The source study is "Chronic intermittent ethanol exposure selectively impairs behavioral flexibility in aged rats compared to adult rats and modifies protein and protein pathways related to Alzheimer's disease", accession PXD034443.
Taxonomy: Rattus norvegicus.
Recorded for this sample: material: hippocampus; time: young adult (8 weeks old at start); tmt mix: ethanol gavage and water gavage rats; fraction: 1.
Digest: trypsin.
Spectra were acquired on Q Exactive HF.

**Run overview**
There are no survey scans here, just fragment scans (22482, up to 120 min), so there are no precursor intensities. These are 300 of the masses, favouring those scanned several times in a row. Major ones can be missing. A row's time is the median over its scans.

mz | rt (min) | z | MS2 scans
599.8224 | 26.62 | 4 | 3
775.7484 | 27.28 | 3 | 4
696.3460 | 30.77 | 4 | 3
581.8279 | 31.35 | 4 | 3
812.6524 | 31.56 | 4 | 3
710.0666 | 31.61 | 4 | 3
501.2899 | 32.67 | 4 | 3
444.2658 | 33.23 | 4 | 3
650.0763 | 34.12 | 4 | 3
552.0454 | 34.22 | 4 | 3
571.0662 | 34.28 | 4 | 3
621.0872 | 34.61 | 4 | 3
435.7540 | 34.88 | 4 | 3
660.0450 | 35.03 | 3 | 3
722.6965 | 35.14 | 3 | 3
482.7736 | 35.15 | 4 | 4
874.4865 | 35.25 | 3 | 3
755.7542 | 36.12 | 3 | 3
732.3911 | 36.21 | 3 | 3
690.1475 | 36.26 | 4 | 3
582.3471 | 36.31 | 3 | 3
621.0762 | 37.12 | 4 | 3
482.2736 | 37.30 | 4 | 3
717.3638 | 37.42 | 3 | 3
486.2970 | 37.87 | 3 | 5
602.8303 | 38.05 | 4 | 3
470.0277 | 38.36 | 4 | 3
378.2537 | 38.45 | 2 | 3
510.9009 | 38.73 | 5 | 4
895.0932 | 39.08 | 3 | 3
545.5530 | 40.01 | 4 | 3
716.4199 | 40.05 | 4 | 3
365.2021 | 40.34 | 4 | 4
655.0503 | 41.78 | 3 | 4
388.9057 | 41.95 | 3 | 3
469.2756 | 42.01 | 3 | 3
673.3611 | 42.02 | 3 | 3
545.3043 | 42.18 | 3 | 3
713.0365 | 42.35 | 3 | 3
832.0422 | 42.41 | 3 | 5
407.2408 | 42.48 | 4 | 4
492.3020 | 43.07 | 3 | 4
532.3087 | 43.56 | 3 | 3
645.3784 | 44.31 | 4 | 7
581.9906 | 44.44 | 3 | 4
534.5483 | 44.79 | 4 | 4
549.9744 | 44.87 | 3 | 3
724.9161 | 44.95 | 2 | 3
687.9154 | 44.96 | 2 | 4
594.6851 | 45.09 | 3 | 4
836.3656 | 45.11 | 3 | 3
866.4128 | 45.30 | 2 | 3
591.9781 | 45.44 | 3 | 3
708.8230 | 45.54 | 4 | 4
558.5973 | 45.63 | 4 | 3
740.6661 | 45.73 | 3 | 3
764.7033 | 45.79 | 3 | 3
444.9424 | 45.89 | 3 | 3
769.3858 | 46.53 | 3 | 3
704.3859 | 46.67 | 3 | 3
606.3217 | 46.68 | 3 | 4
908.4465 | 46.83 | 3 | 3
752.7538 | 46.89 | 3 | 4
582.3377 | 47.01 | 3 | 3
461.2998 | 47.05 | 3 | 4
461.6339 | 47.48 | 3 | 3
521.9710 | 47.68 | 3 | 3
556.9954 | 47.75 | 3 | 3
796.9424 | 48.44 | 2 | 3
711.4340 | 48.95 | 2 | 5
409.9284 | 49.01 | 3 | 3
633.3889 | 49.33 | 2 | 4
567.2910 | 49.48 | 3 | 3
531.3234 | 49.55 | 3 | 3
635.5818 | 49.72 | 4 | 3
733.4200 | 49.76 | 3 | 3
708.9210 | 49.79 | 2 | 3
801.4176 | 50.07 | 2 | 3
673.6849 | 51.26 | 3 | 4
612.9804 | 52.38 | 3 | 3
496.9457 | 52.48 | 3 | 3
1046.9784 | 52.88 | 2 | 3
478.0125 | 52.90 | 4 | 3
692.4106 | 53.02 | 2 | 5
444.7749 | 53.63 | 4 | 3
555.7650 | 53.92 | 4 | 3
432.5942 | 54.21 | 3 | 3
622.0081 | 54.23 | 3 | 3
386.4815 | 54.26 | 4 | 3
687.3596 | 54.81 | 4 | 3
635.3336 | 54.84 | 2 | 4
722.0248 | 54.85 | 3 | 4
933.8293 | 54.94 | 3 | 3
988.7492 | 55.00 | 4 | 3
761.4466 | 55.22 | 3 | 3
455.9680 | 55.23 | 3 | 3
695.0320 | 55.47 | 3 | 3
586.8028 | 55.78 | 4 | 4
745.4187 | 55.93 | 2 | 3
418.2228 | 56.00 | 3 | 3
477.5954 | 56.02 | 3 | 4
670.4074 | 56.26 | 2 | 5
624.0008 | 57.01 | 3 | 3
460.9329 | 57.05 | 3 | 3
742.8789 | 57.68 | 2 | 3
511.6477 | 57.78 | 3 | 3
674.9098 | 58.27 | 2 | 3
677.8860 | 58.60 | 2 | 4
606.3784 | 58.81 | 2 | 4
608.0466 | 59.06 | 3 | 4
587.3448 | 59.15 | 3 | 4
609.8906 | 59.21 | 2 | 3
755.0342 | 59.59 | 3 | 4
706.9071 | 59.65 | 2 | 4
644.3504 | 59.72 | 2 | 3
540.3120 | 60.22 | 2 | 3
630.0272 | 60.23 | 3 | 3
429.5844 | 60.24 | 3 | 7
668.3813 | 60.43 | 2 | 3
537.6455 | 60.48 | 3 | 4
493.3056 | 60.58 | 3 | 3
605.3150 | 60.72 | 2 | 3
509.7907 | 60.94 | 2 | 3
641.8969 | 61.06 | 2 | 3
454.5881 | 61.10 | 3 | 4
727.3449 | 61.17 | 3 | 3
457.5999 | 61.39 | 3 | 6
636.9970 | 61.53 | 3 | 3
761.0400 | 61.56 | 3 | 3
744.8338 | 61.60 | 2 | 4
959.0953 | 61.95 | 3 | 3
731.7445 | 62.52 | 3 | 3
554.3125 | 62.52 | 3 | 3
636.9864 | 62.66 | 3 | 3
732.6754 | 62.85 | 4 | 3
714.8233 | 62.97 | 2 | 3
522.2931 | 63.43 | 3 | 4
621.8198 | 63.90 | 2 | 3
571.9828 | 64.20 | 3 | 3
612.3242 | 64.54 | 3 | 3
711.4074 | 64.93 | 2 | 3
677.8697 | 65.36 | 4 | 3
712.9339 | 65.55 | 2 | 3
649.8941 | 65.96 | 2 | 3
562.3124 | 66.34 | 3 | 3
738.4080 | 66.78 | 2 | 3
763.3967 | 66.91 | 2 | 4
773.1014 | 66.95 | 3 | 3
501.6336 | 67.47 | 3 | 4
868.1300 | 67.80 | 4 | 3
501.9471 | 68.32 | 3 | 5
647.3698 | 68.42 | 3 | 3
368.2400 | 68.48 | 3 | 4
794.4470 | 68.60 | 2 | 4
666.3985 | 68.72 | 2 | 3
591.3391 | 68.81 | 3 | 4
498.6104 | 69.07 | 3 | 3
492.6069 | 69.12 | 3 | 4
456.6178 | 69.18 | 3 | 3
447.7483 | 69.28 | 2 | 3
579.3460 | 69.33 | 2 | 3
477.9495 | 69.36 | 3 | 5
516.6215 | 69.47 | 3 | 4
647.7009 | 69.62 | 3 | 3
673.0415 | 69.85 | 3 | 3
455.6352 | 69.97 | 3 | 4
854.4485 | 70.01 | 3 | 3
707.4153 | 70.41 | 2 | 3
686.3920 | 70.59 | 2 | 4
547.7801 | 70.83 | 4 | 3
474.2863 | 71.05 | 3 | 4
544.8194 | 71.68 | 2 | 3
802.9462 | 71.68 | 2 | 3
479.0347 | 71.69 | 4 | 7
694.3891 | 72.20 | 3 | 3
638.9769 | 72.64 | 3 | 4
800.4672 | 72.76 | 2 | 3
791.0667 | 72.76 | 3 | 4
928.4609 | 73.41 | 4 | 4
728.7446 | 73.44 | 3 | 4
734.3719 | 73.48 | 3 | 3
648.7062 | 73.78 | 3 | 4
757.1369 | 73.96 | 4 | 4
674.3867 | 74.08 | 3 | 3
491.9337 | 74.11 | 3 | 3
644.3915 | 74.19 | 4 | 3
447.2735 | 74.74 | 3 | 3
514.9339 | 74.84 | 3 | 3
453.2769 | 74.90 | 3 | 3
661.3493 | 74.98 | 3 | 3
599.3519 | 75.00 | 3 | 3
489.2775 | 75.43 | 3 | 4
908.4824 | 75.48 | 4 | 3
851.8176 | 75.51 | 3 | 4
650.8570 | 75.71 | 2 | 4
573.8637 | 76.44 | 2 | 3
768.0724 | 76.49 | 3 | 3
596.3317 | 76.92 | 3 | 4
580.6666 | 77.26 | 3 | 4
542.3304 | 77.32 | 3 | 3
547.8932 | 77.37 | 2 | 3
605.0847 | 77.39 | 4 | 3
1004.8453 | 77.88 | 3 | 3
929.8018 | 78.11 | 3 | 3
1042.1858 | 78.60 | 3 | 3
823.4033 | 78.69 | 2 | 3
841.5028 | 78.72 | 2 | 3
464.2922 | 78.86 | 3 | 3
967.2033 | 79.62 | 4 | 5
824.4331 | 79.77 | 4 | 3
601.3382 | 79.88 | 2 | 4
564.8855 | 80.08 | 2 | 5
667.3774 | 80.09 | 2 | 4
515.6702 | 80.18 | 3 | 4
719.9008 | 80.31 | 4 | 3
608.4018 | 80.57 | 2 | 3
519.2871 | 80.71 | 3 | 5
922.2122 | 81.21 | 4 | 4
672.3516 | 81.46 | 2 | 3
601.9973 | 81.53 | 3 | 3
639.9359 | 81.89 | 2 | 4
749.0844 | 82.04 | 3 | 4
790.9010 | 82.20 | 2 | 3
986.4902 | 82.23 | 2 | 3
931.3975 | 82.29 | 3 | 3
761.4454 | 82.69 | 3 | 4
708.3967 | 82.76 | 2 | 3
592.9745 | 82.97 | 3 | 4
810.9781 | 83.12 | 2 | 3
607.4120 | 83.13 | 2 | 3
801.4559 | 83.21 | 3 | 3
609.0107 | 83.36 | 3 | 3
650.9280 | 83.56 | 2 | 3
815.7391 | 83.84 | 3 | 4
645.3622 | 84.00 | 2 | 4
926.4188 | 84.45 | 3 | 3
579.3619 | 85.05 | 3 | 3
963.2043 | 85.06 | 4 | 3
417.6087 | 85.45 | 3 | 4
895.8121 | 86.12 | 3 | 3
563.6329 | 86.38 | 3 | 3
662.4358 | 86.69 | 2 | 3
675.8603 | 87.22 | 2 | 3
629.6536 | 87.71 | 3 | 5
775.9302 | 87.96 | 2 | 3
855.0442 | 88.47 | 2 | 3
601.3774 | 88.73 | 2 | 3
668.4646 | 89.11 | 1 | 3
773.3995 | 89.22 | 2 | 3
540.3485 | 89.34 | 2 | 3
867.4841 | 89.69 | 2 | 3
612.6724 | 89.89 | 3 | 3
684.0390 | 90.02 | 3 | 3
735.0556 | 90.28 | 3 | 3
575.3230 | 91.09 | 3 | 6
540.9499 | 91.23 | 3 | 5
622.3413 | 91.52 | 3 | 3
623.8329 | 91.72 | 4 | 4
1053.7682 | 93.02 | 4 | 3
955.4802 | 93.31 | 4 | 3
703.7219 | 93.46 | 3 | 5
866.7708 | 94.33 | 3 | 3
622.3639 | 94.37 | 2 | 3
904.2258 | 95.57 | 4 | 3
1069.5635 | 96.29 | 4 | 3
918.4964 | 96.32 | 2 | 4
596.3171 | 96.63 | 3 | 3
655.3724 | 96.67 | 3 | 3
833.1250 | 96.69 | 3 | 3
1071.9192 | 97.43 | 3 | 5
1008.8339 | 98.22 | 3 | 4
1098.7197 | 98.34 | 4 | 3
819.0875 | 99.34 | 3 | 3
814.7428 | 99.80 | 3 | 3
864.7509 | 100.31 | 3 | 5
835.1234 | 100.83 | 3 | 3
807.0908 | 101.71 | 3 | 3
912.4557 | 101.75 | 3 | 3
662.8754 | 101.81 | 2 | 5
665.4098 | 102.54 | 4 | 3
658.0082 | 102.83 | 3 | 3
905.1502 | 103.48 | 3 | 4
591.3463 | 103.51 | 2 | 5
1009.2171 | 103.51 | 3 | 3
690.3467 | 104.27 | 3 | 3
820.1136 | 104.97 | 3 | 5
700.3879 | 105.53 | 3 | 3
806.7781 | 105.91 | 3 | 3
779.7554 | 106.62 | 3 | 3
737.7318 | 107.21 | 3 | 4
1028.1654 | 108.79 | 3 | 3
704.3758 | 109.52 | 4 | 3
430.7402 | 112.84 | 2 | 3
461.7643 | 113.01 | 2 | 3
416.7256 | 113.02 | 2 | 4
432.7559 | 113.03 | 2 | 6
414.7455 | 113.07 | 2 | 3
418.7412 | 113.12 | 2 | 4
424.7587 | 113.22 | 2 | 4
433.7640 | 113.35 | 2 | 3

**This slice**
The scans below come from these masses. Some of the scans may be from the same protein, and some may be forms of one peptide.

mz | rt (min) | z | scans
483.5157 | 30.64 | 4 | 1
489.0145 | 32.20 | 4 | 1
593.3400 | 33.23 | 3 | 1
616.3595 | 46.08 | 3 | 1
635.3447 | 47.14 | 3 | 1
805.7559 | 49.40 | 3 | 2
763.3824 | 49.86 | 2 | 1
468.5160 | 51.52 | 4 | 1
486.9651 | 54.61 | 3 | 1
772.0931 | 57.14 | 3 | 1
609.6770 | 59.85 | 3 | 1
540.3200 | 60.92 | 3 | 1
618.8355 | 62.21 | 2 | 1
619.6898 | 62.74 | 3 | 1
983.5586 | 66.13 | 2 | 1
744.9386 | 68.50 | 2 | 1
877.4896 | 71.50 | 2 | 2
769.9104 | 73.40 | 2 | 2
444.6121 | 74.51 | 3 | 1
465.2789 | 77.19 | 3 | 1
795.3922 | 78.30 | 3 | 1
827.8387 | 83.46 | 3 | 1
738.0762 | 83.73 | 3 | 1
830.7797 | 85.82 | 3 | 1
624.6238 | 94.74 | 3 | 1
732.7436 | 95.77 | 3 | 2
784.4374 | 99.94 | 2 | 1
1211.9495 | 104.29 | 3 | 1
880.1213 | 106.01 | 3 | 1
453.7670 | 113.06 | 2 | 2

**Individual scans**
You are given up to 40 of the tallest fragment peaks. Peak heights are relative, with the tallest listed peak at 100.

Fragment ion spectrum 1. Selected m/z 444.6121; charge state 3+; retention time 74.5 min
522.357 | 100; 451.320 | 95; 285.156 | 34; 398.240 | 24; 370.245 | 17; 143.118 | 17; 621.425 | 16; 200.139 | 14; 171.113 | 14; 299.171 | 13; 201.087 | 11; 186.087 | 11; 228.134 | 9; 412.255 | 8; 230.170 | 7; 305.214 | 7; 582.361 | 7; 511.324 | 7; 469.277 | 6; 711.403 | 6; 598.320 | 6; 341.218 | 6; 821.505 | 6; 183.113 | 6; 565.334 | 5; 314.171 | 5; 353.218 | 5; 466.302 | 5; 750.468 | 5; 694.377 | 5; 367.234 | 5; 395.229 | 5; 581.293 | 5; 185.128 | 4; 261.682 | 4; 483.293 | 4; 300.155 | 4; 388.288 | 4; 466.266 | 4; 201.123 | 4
Leading candidate: VANIIAEVAK(+304.21)
Probability correct: 99%
Marked peaks: y_1 = 451.320 | y_2 = 522.357 | y_2^2 = 261.682 | y_3 = 621.425 | y_4 = 750.468 | y_5 = 821.505 | b_2 = 171.113 | b_3 = 285.156 | b_4 = 398.240 | b_5 = 511.324 | b_6 = 582.361 | b_7 = 711.403 | b_6-NH3 = 565.334 | b_7-NH3 = 694.377 | a_2 = 143.118 | a_4 = 370.245 | internal IA = 185.128 | internal AN = 186.087 | internal NI-CO = 200.139 | internal AE = 201.087 | internal NI = 228.134 | internal ANI = 299.171 | internal AEV = 300.155 | internal IAE = 314.171 | internal NII = 341.218 | internal ANII = 412.255 | intact tag = 305.214

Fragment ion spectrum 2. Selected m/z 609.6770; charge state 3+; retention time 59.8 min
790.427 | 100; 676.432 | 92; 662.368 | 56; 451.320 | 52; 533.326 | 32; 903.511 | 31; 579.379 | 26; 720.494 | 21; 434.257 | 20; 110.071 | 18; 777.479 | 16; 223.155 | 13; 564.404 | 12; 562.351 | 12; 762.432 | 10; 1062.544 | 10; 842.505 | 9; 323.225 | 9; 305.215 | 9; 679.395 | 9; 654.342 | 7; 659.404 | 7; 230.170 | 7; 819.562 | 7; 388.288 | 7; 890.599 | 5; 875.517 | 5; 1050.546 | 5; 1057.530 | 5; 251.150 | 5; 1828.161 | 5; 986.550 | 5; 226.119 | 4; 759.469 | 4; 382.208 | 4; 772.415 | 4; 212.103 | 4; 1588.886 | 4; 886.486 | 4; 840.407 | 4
Leading candidate: (+304.21)-EVEQLM(+15.99)TPQK(+304.21)
Probability correct: 99%
Marked peaks: y_1 = 451.320 | y_2 = 579.379 | y_3 = 676.432 | y_4 = 777.479 | b_1 = 434.257 | b_2 = 533.326 | b_3 = 662.368 | b_4 = 790.427 | b_5 = 903.511 | b_6 = 1050.546 | y_2-NH3 = 562.351 | y_3-NH3 = 659.404 | y_4-H2O = 759.469 | b_4-H2O = 772.415 | b_5-NH3 = 886.486 | b_6-CH4SO = 986.550 | a_4 = 762.432 | a_5 = 875.517 | internal PQ = 226.119 | intact tag = 305.215

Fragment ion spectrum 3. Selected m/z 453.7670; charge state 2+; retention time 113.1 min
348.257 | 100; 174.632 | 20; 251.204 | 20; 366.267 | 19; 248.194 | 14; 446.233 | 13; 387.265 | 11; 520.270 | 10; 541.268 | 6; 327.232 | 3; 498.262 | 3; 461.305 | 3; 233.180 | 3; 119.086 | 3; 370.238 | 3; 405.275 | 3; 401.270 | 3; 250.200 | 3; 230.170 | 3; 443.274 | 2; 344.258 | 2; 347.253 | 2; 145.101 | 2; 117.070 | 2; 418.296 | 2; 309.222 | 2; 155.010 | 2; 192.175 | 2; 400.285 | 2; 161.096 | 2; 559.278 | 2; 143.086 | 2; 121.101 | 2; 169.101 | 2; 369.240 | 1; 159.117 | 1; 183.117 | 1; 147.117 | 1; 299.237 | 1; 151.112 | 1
Leading candidate: no peptide assigned

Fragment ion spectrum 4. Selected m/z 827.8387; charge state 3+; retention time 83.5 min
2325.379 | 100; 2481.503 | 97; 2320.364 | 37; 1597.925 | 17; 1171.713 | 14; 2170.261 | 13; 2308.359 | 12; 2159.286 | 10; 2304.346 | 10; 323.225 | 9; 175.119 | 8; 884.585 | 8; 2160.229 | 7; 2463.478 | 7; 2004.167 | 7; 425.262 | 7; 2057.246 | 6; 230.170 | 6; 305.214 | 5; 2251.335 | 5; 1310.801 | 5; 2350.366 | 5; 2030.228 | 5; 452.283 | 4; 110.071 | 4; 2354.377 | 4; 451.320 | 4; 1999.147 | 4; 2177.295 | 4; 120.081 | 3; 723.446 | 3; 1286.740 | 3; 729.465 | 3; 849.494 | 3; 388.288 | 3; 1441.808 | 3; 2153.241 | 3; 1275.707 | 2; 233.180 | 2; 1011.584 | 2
Leading candidate: no reliable match

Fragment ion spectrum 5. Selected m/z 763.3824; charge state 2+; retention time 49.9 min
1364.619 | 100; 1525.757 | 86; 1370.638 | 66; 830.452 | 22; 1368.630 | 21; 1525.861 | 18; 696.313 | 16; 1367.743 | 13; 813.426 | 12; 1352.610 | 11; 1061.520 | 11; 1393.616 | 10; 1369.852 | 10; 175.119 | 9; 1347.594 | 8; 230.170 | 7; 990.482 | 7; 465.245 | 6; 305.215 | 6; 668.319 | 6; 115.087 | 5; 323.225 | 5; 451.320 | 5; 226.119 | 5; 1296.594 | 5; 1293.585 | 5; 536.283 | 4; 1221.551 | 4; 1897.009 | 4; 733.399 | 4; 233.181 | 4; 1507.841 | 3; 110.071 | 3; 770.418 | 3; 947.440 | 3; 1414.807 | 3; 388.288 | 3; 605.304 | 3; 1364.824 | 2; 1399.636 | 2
Leading candidate: (+304.21)-C(+57.02)AC(+57.02)PPGYAGIR
Probability correct: 99%
Marked peaks: y_1 = 175.119 | y_7 = 733.399 | y_8 = 830.452 | y_9 = 990.482 | y_10 = 1061.520 | b_1 = 465.245 | b_2 = 536.283 | b_3 = 696.313 | b_6 = 947.440 | y_8-NH3 = 813.426 | a_3 = 668.319 | p = 1525.757 | intact tag = 305.215

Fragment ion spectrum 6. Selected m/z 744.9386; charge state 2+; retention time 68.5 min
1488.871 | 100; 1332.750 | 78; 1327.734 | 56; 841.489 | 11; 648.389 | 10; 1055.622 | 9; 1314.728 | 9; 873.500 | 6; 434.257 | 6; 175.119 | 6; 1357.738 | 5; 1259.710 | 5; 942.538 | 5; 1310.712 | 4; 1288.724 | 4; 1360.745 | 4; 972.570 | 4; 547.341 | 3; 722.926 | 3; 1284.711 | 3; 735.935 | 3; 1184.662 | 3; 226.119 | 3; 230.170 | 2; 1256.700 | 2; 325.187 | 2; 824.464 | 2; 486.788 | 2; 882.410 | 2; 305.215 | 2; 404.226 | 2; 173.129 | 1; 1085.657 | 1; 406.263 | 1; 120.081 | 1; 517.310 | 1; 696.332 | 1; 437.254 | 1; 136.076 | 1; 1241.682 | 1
Leading candidate: (+304.21)-ELTPQVISAAR
Probability correct: 99%
Marked peaks: y_1 = 175.119 | y_4 = 404.226 | y_5 = 517.310 | y_8 = 841.489 | y_9 = 942.538 | y_10 = 1055.622 | b_1 = 434.257 | b_2 = 547.341 | b_3 = 648.389 | b_5 = 873.500 | b_6 = 972.570 | b_7 = 1085.657 | y_8-NH3 = 824.464 | a_1 = 406.263 | p-H2O^2 = 735.935 | p = 1488.871 | intact tag = 305.215

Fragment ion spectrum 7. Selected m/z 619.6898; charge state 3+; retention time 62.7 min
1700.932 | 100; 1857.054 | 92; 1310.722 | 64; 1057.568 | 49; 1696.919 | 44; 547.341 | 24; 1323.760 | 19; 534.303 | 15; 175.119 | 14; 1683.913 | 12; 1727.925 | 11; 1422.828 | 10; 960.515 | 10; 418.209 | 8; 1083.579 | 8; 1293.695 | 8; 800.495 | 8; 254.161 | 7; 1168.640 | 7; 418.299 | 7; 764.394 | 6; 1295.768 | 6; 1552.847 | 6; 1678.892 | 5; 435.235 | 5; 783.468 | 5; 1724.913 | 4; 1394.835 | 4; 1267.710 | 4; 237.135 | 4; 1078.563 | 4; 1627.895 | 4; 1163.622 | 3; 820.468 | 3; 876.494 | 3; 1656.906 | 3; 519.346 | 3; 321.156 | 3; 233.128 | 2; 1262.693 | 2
Leading candidate: (+304.21)-LEPRPPVTEVPYR
Probability correct: 99%
Marked peaks: y_1 = 175.119 | y_3 = 435.235 | y_4 = 534.303 | y_6 = 764.394 | y_8 = 960.515 | y_9 = 1057.568 | y_11 = 1310.722 | b_1 = 418.299 | b_2 = 547.341 | b_4 = 800.495 | b_9 = 1323.760 | b_10 = 1422.828 | y_2-NH3 = 321.156 | y_3-NH3 = 418.209 | y_11-NH3 = 1293.695 | b_4-NH3 = 783.468 | a_2 = 519.346 | a_9 = 1295.768 | a_10 = 1394.835 | p = 1857.054 | internal PR = 254.161

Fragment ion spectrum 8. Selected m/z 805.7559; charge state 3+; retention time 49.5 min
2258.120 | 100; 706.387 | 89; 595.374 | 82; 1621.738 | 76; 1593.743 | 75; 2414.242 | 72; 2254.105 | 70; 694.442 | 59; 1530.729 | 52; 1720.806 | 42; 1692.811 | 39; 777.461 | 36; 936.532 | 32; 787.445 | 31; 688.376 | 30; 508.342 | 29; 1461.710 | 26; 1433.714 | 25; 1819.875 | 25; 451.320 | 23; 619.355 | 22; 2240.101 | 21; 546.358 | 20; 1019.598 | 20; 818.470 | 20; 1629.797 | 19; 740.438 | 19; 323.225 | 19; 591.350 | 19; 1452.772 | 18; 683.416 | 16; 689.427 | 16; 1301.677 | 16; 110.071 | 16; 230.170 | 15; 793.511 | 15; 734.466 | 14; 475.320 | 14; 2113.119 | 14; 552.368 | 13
Leading candidate: (+304.21)-LRDEPGGGGGTC(+57.02)C(+57.02)VVSGK(+304.21) at M+1
Probability correct: 99%
Marked peaks: y_1 = 451.320 | y_2 = 508.342 | y_3 = 595.374 | y_4 = 694.442 | y_5 = 793.511 | b_3 = 689.427 | b_4 = 818.470 | b_11 = 1301.677 | b_12 = 1461.710 | b_13 = 1621.738 | b_14 = 1720.806 | b_15 = 1819.875 | a_12 = 1433.714 | a_13 = 1593.743 | a_14 = 1692.811 | p = 2414.242

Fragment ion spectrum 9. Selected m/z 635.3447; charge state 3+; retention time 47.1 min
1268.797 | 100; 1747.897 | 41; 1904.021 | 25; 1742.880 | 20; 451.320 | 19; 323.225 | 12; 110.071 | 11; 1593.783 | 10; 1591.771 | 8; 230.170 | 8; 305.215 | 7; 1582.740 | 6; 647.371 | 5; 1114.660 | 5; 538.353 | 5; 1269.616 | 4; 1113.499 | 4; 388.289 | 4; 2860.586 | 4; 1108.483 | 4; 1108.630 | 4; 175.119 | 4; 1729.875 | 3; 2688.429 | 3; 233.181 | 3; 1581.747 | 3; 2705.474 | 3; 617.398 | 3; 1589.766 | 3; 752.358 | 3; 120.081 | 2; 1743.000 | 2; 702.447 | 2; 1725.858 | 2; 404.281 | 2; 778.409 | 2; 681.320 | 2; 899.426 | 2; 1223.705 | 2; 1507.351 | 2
Leading candidate: (+304.21)-C(+57.02)SEAFVRDPSK(+304.21)
Probability correct: 90%
Marked peaks: y_1 = 451.320 | y_2 = 538.353 | y_8 = 1223.705 | b_3 = 681.320 | b_4 = 752.358 | b_5 = 899.426 | b_8 = 1269.616 | y_3-H2O = 617.398 | p = 1904.021 | immonium F = 120.081 | intact tag = 305.215

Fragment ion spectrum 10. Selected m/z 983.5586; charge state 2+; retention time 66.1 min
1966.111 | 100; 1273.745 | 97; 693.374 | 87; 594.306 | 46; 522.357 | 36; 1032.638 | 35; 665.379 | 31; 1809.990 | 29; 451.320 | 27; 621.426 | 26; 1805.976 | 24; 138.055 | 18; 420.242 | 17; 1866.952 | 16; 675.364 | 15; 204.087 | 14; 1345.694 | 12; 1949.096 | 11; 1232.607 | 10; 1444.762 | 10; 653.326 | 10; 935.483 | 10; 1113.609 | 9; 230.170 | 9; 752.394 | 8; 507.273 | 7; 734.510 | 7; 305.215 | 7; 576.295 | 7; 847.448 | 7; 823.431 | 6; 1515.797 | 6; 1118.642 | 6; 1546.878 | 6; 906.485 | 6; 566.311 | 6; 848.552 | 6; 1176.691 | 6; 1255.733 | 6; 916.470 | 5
Leading candidate: (+304.21)-DSSVPGSPSNIVAK(+304.21)
Probability correct: 99%
Marked peaks: y_1 = 451.320 | y_2 = 522.357 | y_3 = 621.426 | y_4 = 734.510 | y_5 = 848.552 | y_7 = 1032.638 | y_9 = 1176.691 | y_10 = 1273.745 | y_13 = 1546.878 | b_1 = 420.242 | b_2 = 507.273 | b_3 = 594.306 | b_4 = 693.374 | b_6 = 847.448 | b_10 = 1232.607 | b_11 = 1345.694 | b_12 = 1444.762 | b_13 = 1515.797 | y_10-H2O = 1255.733 | b_3-H2O = 576.295 | b_4-H2O = 675.364 | b_7-H2O = 916.470 | a_3 = 566.311 | a_4 = 665.379 | p = 1966.111 | intact tag = 305.215

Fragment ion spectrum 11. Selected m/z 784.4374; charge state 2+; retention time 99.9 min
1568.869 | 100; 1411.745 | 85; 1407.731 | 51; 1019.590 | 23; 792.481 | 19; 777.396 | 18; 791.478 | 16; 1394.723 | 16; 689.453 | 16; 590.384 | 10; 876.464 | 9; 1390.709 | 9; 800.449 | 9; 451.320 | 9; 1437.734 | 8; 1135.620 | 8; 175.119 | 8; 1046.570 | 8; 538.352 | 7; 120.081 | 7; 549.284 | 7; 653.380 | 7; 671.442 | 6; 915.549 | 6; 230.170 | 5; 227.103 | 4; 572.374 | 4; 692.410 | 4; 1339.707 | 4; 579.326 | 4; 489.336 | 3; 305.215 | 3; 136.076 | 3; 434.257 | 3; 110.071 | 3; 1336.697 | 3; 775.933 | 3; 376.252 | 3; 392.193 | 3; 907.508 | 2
Leading candidate: (+304.21)-EDLDVLGLSFR
Probability correct: 99%
Marked peaks: y_1 = 175.119 | y_5 = 579.326 | y_6 = 692.410 | y_7 = 791.478 | y_9 = 1019.590 | b_1 = 434.257 | b_2 = 549.284 | b_4 = 777.396 | b_5 = 876.464 | b_7 = 1046.570 | y_3-NH3 = 392.193 | immonium F = 120.081 | intact tag = 305.215

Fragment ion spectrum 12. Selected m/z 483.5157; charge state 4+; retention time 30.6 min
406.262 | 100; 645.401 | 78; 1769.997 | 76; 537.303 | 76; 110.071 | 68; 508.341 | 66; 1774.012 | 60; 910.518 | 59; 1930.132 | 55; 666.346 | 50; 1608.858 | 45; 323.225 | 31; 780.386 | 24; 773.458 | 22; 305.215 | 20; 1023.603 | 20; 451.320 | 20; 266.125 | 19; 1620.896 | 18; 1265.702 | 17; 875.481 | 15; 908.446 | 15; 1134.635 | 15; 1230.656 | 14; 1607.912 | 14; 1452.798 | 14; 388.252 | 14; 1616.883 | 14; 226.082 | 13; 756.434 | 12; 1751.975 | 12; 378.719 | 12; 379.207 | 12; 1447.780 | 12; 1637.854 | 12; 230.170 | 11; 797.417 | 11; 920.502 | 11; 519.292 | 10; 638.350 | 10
Leading candidate: (+304.21)-TMENQIHQHGK(+304.21)
Probability correct: 99%
Marked peaks: y_1 = 451.320 | y_2 = 508.341 | y_3 = 645.401 | y_4 = 773.458 | y_5 = 910.518 | y_6 = 1023.603 | y_8 = 1265.702 | b_1 = 406.262 | b_2 = 537.303 | b_3 = 666.346 | b_4 = 780.386 | b_5 = 908.446 | y_4-NH3 = 756.434 | y_4-NH3^2 = 378.719 | y_7-NH3 = 1134.635 | b_2-H2O = 519.292 | a_3 = 638.350 | internal HQ = 266.125 | internal QIH = 379.207 | immonium H = 110.071 | intact tag = 305.215

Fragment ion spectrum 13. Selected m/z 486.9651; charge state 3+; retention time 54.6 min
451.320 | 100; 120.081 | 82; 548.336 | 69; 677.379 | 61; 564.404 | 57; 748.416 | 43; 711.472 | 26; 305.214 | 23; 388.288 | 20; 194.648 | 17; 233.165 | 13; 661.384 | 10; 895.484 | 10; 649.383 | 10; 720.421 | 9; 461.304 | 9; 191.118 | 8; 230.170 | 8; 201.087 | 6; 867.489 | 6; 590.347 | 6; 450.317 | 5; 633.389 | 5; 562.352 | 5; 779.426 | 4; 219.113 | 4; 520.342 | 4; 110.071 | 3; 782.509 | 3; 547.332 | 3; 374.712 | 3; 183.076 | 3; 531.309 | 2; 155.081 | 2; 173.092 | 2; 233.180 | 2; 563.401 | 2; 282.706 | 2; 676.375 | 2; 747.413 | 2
Leading candidate: DK(+304.21)EAFIK(+304.21)
Probability correct: 98%
Marked peaks: y_1 = 451.320 | y_2 = 564.404 | y_2^2 = 282.706 | y_3 = 711.472 | y_4 = 782.509 | b_2 = 548.336 | b_3 = 677.379 | b_4 = 748.416 | b_4^2 = 374.712 | b_5 = 895.484 | b_2-NH3 = 531.309 | a_2 = 520.342 | a_3 = 649.383 | a_4 = 720.421 | a_5 = 867.489 | internal EA-CO = 173.092 | internal EA-H2O = 183.076 | internal AF-CO = 191.118 | internal EA = 201.087 | internal AF = 219.113 | internal K(+304.21)E = 562.352 | internal K(+304.21)EA = 633.389 | immonium F = 120.081 | intact tag = 305.214

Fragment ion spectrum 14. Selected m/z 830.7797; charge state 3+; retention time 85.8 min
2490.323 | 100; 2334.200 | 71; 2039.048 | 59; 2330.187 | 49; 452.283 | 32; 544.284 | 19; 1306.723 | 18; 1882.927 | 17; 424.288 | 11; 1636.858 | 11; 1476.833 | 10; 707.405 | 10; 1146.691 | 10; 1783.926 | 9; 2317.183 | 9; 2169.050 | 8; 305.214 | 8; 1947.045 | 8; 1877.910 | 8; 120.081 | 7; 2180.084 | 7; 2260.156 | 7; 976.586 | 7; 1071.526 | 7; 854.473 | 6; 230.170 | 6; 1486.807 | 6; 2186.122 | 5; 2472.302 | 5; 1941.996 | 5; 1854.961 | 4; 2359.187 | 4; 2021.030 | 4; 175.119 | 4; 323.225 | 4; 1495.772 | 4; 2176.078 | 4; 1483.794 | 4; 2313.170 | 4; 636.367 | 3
Leading candidate: (+304.21)-FPSAFC(+57.02)GIC(+57.02)GLK(+304.21)PTGNR
Probability correct: 99%
Marked peaks: y_1 = 175.119 | y_5 = 544.284 | y_6 = 976.586 | y_8 = 1146.691 | y_9 = 1306.723 | y_11 = 1476.833 | y_12 = 1636.858 | y_13 = 1783.926 | y_14 = 1854.961 | y_15 = 1941.996 | y_16 = 2039.048 | b_1 = 452.283 | b_3 = 636.367 | b_4 = 707.405 | b_5 = 854.473 | b_7 = 1071.526 | b_12 = 1947.045 | y_16-H2O = 2021.030 | a_1 = 424.288 | p = 2490.323 | immonium F = 120.081 | intact tag = 305.214

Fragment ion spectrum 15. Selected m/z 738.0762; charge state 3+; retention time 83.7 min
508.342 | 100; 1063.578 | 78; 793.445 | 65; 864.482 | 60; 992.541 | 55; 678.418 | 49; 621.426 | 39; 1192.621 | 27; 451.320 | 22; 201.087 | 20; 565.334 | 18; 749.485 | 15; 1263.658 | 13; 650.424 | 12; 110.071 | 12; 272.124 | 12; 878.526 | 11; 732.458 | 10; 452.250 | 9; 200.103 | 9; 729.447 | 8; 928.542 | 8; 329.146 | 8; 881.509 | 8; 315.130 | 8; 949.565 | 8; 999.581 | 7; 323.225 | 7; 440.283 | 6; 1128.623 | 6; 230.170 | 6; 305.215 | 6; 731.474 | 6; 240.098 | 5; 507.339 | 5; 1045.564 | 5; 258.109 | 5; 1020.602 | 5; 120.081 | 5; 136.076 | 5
Leading candidate: (+304.21)-M(+15.99)LIDAQAEAAEQLGK(+304.21)
Probability correct: 99%
Marked peaks: y_1 = 451.320 | y_2 = 508.342 | y_3 = 621.426 | y_4 = 749.485 | y_5 = 878.526 | y_6 = 949.565 | y_7 = 1020.602 | b_1 = 452.250 | b_2 = 565.334 | b_3 = 678.418 | b_4 = 793.445 | b_5 = 864.482 | b_6 = 992.541 | b_7 = 1063.578 | b_8 = 1192.621 | b_9 = 1263.658 | y_4-H2O = 731.474 | y_4-NH3 = 732.458 | b_4-CH4SO = 729.447 | b_6-CH4SO = 928.542 | b_7-CH4SO = 999.581 | b_7-H2O = 1045.564 | b_8-CH4SO = 1128.623 | a_3 = 650.424 | internal AQ = 200.103 | internal AE = 201.087 | internal EQ-H2O = 240.098 | internal EQ = 258.109 | internal AEA = 272.124 | internal DAQ = 315.130 | internal QAE = 329.146 | intact tag = 305.215

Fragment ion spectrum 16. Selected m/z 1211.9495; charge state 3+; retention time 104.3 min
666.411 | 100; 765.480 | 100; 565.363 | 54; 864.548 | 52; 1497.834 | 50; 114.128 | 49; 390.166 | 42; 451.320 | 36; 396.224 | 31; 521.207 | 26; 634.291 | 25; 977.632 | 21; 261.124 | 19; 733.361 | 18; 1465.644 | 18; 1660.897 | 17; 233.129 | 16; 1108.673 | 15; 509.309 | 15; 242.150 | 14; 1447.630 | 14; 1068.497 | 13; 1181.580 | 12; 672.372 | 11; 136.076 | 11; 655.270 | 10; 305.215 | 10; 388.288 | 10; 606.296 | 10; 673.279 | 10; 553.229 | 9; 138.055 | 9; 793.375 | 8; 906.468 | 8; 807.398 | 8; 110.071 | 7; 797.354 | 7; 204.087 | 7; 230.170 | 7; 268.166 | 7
Leading candidate: LQSTEFSPSGSEAGSPGLQIYPYEMLVVTNK(+304.21)
Probability correct: 90%
Marked peaks: y_1 = 451.320 | y_2 = 565.363 | y_3 = 666.411 | y_4 = 765.480 | y_5 = 864.548 | y_6 = 977.632 | y_7 = 1108.673 | y_10 = 1497.834 | y_11 = 1660.897 | b_2 = 242.150 | b_7 = 793.375 | b_15 = 1465.644 | b_15-H2O = 1447.630 | internal YP-CO = 233.129 | internal YP = 261.124 | internal PGL = 268.166 | internal PYE = 390.166 | internal PGLQ = 396.224 | internal PGLQI = 509.309 | internal PYEM = 521.207 | internal YPYE = 553.229 | internal PYEML = 634.291 | internal PGLQIY = 672.372 | internal PYEMLV = 733.361 | immonium Y = 136.076 | intact tag = 305.215

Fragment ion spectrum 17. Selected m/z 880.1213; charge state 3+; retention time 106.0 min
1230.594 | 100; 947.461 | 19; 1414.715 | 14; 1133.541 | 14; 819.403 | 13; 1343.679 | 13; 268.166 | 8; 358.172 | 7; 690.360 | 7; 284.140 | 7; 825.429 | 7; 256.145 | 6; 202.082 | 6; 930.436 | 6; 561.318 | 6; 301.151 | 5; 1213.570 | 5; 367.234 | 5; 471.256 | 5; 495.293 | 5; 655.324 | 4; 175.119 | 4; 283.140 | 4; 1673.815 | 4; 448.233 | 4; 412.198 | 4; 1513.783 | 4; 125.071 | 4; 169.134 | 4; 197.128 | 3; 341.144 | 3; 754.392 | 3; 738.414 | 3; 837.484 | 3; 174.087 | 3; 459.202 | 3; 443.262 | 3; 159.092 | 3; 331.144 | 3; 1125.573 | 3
Leading candidate: NSVGLPVAVQC(+57.02)VALPWQEELC(+57.02)LR
Probability correct: 99%
Marked peaks: y_1 = 175.119 | y_3 = 448.233 | y_4 = 561.318 | y_5 = 690.360 | y_6 = 819.403 | y_7 = 947.461 | y_8 = 1133.541 | y_9 = 1230.594 | y_10 = 1343.679 | y_11 = 1414.715 | y_12 = 1513.783 | y_13 = 1673.815 | b_2 = 202.082 | b_3 = 301.151 | b_4 = 358.172 | b_5 = 471.256 | b_8 = 738.414 | b_9 = 837.484 | b_11 = 1125.573 | y_7-NH3 = 930.436 | y_9-NH3 = 1213.570 | b_3-H2O = 283.140 | b_4-NH3 = 341.144 | a_2 = 174.087 | a_5 = 443.262 | internal PV-CO = 169.134 | internal PV = 197.128 | internal PW-CO = 256.145 | internal GLP = 268.166 | internal PW = 284.140 | internal C(+57.02)VA = 331.144 | internal VGLP = 367.234 | internal PWQ = 412.198 | internal AVQC(+57.02) = 459.202 | internal PVAVQ = 495.293 | internal PVAVQC(+57.02) = 655.324 | immonium W = 159.092

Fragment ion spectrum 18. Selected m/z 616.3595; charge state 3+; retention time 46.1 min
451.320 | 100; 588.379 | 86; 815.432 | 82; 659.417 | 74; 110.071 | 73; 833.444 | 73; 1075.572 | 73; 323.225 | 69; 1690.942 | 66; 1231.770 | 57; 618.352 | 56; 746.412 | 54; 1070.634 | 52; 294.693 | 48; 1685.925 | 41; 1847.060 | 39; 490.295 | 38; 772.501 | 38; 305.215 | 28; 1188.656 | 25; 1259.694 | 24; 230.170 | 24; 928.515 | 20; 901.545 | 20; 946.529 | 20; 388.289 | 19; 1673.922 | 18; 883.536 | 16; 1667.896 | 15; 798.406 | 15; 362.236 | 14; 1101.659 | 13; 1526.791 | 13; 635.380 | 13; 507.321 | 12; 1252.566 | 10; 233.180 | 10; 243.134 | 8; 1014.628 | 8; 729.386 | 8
Leading candidate: (+304.21)-GQQQSLELAHK(+304.21)
Probability correct: 99%
Marked peaks: y_1 = 451.320 | y_2 = 588.379 | y_2^2 = 294.693 | y_3 = 659.417 | y_4 = 772.501 | y_5 = 901.545 | y_6 = 1014.628 | y_7 = 1101.659 | b_1 = 362.236 | b_2 = 490.295 | b_3 = 618.352 | b_4 = 746.412 | b_5 = 833.444 | b_6 = 946.529 | b_7 = 1075.572 | b_8 = 1188.656 | b_9 = 1259.694 | y_5-H2O = 883.536 | b_4-NH3 = 729.386 | b_5-H2O = 815.432 | b_6-H2O = 928.515 | p = 1847.060 | internal LE = 243.134 | immonium H = 110.071 | intact tag = 305.215

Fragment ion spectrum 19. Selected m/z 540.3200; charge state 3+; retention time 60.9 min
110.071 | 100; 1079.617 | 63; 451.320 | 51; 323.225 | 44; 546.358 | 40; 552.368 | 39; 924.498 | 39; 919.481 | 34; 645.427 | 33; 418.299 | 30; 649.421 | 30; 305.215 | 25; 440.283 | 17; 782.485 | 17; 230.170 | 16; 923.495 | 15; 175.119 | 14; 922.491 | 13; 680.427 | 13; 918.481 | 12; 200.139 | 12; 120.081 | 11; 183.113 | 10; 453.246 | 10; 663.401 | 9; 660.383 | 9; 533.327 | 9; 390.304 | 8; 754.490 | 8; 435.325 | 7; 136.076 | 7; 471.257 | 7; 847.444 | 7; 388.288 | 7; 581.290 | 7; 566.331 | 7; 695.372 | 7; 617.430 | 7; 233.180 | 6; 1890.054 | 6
Leading candidate: QVATALQNLQTK(+304.21)
Probability correct: 90%
Marked peaks: y_1 = 451.320 | y_2 = 552.368 | y_3 = 680.427 | b_5 = 471.257 | y_3-NH3 = 663.401 | b_5-H2O = 453.246 | b_6-H2O = 566.331 | b_7-NH3 = 695.372 | b_9-NH3 = 922.491 | a_2 = 200.139 | intact tag = 305.215 | b_9-NH3 M+1 = 923.495

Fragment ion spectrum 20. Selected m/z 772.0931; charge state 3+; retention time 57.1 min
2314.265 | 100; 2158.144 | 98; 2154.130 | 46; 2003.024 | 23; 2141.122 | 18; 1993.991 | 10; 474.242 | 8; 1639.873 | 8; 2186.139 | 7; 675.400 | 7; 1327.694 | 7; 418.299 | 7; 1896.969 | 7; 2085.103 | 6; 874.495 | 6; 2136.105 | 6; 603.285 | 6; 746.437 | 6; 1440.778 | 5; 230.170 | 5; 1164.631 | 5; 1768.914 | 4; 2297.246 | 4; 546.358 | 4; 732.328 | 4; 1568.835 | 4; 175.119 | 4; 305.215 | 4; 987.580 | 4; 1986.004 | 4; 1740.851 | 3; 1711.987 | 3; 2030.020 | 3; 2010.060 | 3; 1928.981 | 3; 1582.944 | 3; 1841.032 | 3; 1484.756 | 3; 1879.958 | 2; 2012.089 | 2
Leading candidate: (+304.21)-LQEAQLYK(+304.21)EEGNQR
Probability correct: 99%
Marked peaks: y_1 = 175.119 | y_4 = 474.242 | y_5 = 603.285 | y_6 = 732.328 | y_7 = 1164.631 | y_8 = 1327.694 | y_9 = 1440.778 | y_10 = 1568.835 | y_11 = 1639.873 | y_12 = 1768.914 | y_13 = 1896.969 | b_1 = 418.299 | b_2 = 546.358 | b_3 = 675.400 | b_4 = 746.437 | b_5 = 874.495 | b_6 = 987.580 | b_8 = 1582.944 | b_9 = 1711.987 | b_10 = 1841.032 | b_12 = 2012.089 | y_13-NH3 = 1879.958 | p = 2314.265 | intact tag = 305.215

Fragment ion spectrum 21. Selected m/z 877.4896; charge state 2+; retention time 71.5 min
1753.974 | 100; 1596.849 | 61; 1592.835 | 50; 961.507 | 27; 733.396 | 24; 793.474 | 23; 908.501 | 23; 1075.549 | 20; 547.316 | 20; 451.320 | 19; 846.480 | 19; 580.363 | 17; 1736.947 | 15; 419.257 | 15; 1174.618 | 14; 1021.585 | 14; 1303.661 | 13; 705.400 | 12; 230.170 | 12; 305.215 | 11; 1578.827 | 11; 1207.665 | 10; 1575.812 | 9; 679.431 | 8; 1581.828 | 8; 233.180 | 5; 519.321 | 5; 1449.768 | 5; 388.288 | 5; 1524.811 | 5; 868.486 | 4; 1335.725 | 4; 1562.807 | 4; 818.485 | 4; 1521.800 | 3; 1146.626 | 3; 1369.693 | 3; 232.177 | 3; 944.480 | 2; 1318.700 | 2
Leading candidate: (+304.21)-NQWIDNVEK(+304.21)
Probability correct: 99%
Marked peaks: y_1 = 451.320 | y_2 = 580.363 | y_3 = 679.431 | y_4 = 793.474 | y_5 = 908.501 | y_6 = 1021.585 | y_7 = 1207.665 | y_8 = 1335.725 | b_1 = 419.257 | b_2 = 547.316 | b_3 = 733.396 | b_4 = 846.480 | b_5 = 961.507 | b_6 = 1075.549 | b_7 = 1174.618 | b_8 = 1303.661 | y_8-NH3 = 1318.700 | b_5-NH3 = 944.480 | a_2 = 519.321 | a_3 = 705.400 | a_4 = 818.485 | a_7 = 1146.626 | p-H2O^2 = 868.486 | p = 1753.974 | intact tag = 305.215

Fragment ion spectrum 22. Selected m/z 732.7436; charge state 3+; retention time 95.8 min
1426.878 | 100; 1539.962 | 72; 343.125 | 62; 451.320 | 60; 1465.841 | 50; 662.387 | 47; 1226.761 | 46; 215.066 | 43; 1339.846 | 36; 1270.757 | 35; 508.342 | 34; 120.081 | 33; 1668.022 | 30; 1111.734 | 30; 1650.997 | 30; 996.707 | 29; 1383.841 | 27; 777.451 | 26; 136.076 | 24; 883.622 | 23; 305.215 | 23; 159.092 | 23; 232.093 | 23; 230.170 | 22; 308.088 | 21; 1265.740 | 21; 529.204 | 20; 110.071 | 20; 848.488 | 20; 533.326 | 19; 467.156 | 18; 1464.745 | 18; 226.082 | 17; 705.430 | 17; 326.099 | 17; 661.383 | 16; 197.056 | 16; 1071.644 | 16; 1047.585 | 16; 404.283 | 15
Compared with scan 15, the neutral mass is about 16.00 Da lighter. Recurring here: scan 15's y_1 and y_2. Moved by the same mass: scan 15's b_4 to 777.451, b_5 to 848.488, b_7 to 1047.585.
Leading candidate: (+304.21)-MLIDAQAEAAEQLGK(+304.21)
Probability correct: 90%
Marked peaks: y_1 = 451.320 | y_2 = 508.342 | b_4 = 777.451 | b_5 = 848.488 | b_7 = 1047.585 | intact tag = 305.215

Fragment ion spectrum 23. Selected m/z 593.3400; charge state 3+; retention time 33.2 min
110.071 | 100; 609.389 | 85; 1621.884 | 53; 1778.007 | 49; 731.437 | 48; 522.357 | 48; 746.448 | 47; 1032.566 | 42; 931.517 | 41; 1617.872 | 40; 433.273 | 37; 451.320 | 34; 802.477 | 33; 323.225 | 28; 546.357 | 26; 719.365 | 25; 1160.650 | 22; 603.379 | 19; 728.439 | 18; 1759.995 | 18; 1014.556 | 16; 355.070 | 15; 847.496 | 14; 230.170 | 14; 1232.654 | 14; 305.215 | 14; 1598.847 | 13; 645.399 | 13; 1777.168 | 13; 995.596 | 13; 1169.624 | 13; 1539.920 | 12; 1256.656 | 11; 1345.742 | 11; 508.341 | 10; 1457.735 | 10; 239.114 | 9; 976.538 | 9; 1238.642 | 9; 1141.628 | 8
Leading candidate: (+304.21)-QIGQAETHSAK(+304.21)
Probability correct: 99%
Marked peaks: y_1 = 451.320 | y_2 = 522.357 | y_3 = 609.389 | y_4 = 746.448 | y_5 = 847.496 | y_6 = 976.538 | y_9 = 1232.654 | y_10 = 1345.742 | b_1 = 433.273 | b_2 = 546.357 | b_3 = 603.379 | b_4 = 731.437 | b_5 = 802.477 | b_6 = 931.517 | b_7 = 1032.566 | b_8 = 1169.624 | b_9 = 1256.656 | y_4-H2O = 728.439 | b_7-H2O = 1014.556 | b_9-H2O = 1238.642 | a_8 = 1141.628 | p = 1778.007 | internal TH = 239.114 | immonium H = 110.071 | intact tag = 305.215

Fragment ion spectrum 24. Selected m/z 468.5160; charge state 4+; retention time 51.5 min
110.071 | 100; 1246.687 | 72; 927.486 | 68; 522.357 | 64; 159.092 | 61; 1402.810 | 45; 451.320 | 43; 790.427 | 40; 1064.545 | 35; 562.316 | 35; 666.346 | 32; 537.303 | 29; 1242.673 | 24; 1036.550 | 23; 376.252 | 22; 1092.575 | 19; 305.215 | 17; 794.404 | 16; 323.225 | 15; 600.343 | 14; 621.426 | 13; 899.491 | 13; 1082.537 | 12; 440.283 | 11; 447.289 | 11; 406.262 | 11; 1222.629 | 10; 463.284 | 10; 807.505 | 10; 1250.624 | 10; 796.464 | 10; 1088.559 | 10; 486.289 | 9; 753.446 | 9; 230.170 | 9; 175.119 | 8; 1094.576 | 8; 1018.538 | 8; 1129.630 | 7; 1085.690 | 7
Leading candidate: (+304.21)-AADLDHHWVAK(+304.21)
Probability correct: 99%
Marked peaks: y_1 = 451.320 | y_2 = 522.357 | y_3 = 621.426 | y_4 = 807.505 | b_1 = 376.252 | b_2 = 447.289 | b_3 = 562.316 | b_5 = 790.427 | b_6 = 927.486 | b_7 = 1064.545 | b_8 = 1250.624 | b_9-H2O^2 = 666.346 | a_6 = 899.491 | a_7 = 1036.550 | a_8 = 1222.629 | immonium H = 110.071 | immonium W = 159.092 | intact tag = 305.215

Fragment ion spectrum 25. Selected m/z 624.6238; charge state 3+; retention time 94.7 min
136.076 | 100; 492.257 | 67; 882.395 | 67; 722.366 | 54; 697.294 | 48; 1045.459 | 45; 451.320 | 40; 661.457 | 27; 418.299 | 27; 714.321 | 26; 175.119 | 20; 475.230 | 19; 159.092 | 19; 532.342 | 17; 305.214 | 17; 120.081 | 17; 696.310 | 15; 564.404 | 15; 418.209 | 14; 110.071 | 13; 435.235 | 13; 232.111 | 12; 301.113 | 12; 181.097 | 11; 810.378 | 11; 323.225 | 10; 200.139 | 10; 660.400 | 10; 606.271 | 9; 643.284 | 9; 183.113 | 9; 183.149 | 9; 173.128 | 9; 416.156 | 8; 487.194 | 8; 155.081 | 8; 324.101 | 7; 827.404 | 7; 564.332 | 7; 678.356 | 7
Leading candidate: QVWDNALYC(+57.02)VMGPYR
Probability correct: 99%
Marked peaks: y_1 = 175.119 | y_3 = 435.235 | y_4 = 492.257 | y_6 = 722.366 | y_7 = 882.395 | y_8 = 1045.459 | b_5 = 643.284 | b_6 = 714.321 | b_7 = 827.404 | y_3-NH3 = 418.209 | y_4-NH3 = 475.230 | y_5-NH3 = 606.271 | b_6-H2O = 696.310 | b_6-NH3 = 697.294 | b_7-NH3 = 810.378 | a_2 = 200.139 | internal GP = 155.081 | internal DNA = 301.113 | internal YC(+57.02) = 324.101 | internal WDN = 416.156 | internal WDNA = 487.194 | immonium Y = 136.076 | immonium W = 159.092

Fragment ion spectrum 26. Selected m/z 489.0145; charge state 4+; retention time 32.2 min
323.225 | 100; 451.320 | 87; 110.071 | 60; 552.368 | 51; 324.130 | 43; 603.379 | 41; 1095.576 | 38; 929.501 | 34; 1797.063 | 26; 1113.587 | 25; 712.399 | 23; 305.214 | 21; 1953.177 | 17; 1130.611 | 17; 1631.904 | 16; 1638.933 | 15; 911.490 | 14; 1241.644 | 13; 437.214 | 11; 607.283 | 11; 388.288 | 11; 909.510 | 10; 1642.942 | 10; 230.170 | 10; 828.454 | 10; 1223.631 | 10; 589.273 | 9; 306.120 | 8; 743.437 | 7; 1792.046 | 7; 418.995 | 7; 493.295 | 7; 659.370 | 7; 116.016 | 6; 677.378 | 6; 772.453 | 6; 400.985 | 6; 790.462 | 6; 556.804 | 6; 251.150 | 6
Leading candidate: (+304.21)-DAHLSTPSQC(+57.02)TK(+304.21)
Probability correct: 99%
Marked peaks: y_1 = 451.320 | y_2 = 552.368 | y_3 = 712.399 | b_5 = 828.454 | b_6 = 929.501 | b_8 = 1113.587 | b_9 = 1241.644 | b_6-H2O = 911.490 | b_8-H2O = 1095.576 | b_9-H2O = 1223.631 | internal HL = 251.150 | immonium H = 110.071 | intact tag = 305.214

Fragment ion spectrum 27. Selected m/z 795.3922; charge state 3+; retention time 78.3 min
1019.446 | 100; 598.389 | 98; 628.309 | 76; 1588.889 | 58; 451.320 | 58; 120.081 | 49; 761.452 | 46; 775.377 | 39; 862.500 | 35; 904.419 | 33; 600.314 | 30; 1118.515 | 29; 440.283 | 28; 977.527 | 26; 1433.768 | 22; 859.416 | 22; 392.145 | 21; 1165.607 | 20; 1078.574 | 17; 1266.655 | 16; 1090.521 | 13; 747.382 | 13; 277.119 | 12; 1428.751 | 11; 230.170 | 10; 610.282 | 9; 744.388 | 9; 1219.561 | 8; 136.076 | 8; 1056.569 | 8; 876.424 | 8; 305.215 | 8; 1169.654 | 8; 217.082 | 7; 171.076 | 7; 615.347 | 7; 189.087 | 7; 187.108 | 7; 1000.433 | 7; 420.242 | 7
Leading candidate: (+304.21)-C(+57.02)YFEDVTSTDTYFK(+304.21)
Probability correct: 99%
Marked peaks: y_1 = 451.320 | y_2 = 598.389 | y_3 = 761.452 | y_4 = 862.500 | y_5 = 977.527 | y_6 = 1078.574 | y_7 = 1165.607 | y_8 = 1266.655 | b_2 = 628.309 | b_3 = 775.377 | b_4 = 904.419 | b_5 = 1019.446 | b_6 = 1118.515 | b_7 = 1219.561 | a_2 = 600.314 | a_3 = 747.382 | a_4 = 876.424 | a_6 = 1090.521 | internal TS-H2O = 171.076 | internal TS = 189.087 | internal TD = 217.082 | internal FE = 277.119 | internal FED = 392.145 | immonium F = 120.081 | immonium Y = 136.076 | intact tag = 305.215

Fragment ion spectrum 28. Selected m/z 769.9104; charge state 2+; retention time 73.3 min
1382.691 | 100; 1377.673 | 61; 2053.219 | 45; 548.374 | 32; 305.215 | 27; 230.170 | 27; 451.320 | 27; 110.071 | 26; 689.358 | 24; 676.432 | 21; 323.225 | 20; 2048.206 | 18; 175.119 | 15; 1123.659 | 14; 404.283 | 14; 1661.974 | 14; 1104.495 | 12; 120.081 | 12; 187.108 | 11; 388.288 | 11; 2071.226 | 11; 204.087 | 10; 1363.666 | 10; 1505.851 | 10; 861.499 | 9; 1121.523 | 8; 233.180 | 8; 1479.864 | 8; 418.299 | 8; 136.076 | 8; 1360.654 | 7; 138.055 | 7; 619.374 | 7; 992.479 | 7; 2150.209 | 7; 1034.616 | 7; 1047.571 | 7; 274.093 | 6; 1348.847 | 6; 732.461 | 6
Leading candidate: (+304.21)-IESWVSETQR
Probability correct: 90%
Marked peaks: y_1 = 175.119 | y_8 = 992.479 | y_9 = 1121.523 | b_1 = 418.299 | y_9-NH3 = 1104.495 | intact tag = 305.215

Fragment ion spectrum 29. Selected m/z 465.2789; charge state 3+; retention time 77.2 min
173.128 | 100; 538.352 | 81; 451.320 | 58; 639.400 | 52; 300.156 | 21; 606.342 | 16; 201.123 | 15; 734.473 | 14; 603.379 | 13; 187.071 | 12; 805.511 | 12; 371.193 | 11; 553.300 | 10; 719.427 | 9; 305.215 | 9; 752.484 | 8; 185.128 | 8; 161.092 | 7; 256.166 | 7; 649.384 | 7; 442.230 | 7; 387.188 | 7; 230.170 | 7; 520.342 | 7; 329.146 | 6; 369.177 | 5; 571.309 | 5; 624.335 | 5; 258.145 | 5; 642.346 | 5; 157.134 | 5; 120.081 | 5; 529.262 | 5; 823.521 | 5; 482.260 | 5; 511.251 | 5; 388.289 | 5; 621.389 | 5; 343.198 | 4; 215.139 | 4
Leading candidate: SLGEIAALTSK(+304.21)
Probability correct: 99%
Marked peaks: y_1 = 451.320 | y_2 = 538.352 | y_3 = 639.400 | y_4 = 752.484 | y_5 = 823.521 | b_2 = 201.123 | b_3 = 258.145 | b_4 = 387.188 | b_6 = 571.309 | b_7 = 642.346 | y_2-H2O = 520.342 | y_3-H2O = 621.389 | y_4-H2O = 734.473 | y_5-H2O = 805.511 | b_4-H2O = 369.177 | b_5-H2O = 482.260 | b_6-H2O = 553.300 | b_7-H2O = 624.335 | a_2 = 173.128 | internal IA-CO = 157.134 | internal IA = 185.128 | internal GE = 187.071 | internal LT = 215.139 | internal IAA = 256.166 | internal LGE = 300.156 | internal GEIA = 371.193 | intact tag = 305.215

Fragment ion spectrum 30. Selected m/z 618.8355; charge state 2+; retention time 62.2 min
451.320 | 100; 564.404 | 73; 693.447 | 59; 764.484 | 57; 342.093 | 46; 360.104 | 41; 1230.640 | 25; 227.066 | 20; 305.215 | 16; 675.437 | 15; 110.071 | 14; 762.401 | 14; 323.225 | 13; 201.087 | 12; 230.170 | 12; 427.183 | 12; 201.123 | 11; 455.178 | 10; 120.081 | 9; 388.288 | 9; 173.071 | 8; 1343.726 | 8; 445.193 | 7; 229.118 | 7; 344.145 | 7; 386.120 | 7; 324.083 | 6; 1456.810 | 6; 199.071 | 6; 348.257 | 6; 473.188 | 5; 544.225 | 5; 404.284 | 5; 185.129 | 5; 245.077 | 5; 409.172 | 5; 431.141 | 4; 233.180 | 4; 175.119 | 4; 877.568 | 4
Leading candidate: EDDLAELK(+304.21)
Probability correct: 99%
Marked peaks: y_1 = 451.320 | y_2 = 564.404 | y_3 = 693.447 | y_4 = 764.484 | y_5 = 877.568 | b_2 = 245.077 | b_3 = 360.104 | b_4 = 473.188 | b_5 = 544.225 | y_3-H2O = 675.437 | b_2-H2O = 227.066 | b_3-H2O = 342.093 | b_4-H2O = 455.178 | a_4 = 445.193 | internal LA = 185.129 | internal AE = 201.087 | internal DL-CO = 201.123 | internal DL = 229.118 | internal DDL = 344.145 | intact tag = 305.215

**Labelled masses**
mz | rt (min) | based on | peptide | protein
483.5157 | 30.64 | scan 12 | (+304.21)-TMENQIHQHGK(+304.21) | Sv2b
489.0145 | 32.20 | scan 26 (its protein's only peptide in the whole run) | (+304.21)-DAHLSTPSQC(+57.02)TK(+304.21) | Kcnma1 (rests on one peptide)
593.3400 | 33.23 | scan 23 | (+304.21)-QIGQAETHSAK(+304.21) | Magi3
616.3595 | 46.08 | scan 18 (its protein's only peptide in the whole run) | (+304.21)-GQQQSLELAHK(+304.21) | Zdbf2 (rests on one peptide)
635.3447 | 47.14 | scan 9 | (+304.21)-C(+57.02)SEAFVRDPSK(+304.21) | Cpt2
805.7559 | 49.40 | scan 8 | (+304.21)-LRDEPGGGGGTC(+57.02)C(+57.02)VVSGK(+304.21) at M+1 | Magi3
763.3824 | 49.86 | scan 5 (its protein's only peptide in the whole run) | (+304.21)-C(+57.02)AC(+57.02)PPGYAGIR | Ntng2 (rests on one peptide)
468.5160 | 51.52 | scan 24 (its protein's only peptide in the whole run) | (+304.21)-AADLDHHWVAK(+304.21) | Kazn (rests on one peptide)
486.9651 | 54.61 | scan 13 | DK(+304.21)EAFIK(+304.21) | Me3
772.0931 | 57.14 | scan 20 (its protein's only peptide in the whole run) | (+304.21)-LQEAQLYK(+304.21)EEGNQR | Ttc9c (rests on one peptide)
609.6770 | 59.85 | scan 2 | (+304.21)-EVEQLM(+15.99)TPQK(+304.21) | Faah
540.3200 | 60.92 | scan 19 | QVATALQNLQTK(+304.21) | Vcl
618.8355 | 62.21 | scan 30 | EDDLAELK(+304.21) | Rap1gds1
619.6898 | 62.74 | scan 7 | (+304.21)-LEPRPPVTEVPYR | Septin9
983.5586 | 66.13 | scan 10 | (+304.21)-DSSVPGSPSNIVAK(+304.21) | Dmtn
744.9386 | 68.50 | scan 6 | (+304.21)-ELTPQVISAAR | Vcl
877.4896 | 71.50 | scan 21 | (+304.21)-NQWIDNVEK(+304.21) | Vcl
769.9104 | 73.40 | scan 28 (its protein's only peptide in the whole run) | (+304.21)-IESWVSETQR | Secisbp2l (rests on one peptide)
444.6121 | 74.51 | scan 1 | VANIIAEVAK(+304.21) | Rap1gds1
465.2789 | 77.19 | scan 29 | SLGEIAALTSK(+304.21) | Vcl
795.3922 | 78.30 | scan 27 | (+304.21)-C(+57.02)YFEDVTSTDTYFK(+304.21) | Sv2b
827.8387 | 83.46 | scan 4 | no label | -
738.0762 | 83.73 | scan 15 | (+304.21)-M(+15.99)LIDAQAEAAEQLGK(+304.21) | Rap1gds1
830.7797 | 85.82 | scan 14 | (+304.21)-FPSAFC(+57.02)GIC(+57.02)GLK(+304.21)PTGNR | Faah
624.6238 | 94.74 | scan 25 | QVWDNALYC(+57.02)VMGPYR | Sv2b
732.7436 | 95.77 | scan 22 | (+304.21)-MLIDAQAEAAEQLGK(+304.21) | Rap1gds1
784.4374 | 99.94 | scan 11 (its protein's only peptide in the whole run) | (+304.21)-EDLDVLGLSFR | Arrb2 (rests on one peptide)
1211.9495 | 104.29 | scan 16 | LQSTEFSPSGSEAGSPGLQIYPYEMLVVTNK(+304.21) | a variant or close relative of Dmtn
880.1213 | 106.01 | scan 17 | NSVGLPVAVQC(+57.02)VALPWQEELC(+57.02)LR | Faah
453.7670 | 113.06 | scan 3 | no label | -

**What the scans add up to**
- Scans 1, 15, 22 and 30: 3 peptides of Rap1 GTPase-GDP dissociation stimulator 1 (Rap1gds1, A0A0G2K1D2). These scans cover residues 68-77, 283-290 and 428-442 of its 607 residues.
- Scans 2, 14 and 17: 3 peptides of Fatty-acid amide hydrolase 1 (Faah, P97612). These scans cover residues 244-260, 541-563 and 567-576 of its 579 residues.
- Scans 6, 19, 21 and 29: 4 peptides of Vinculin (Vcl, P85972). These scans cover residues 434-444, 465-476, 670-680 and 700-708 of its 1066 residues.
- Scans 8 and 23: 2 peptides of Membrane-associated guanylate kinase, WW and PDZ domain-containing protein 3 (Magi3, Q9JK71). These scans cover residues 48-65 and 382-392 of its 1470 residues.
- Scans 10 and 16: 2 peptides of Dematin actin binding protein (Dmtn, A0A8I6AT61) or of its close relatives.
- Scans 12, 25 and 27: 3 peptides of Synaptic vesicle glycoprotein 2B (Sv2b, Q63564). These scans cover residues 373-387, 443-453 and 477-490 of its 683 residues.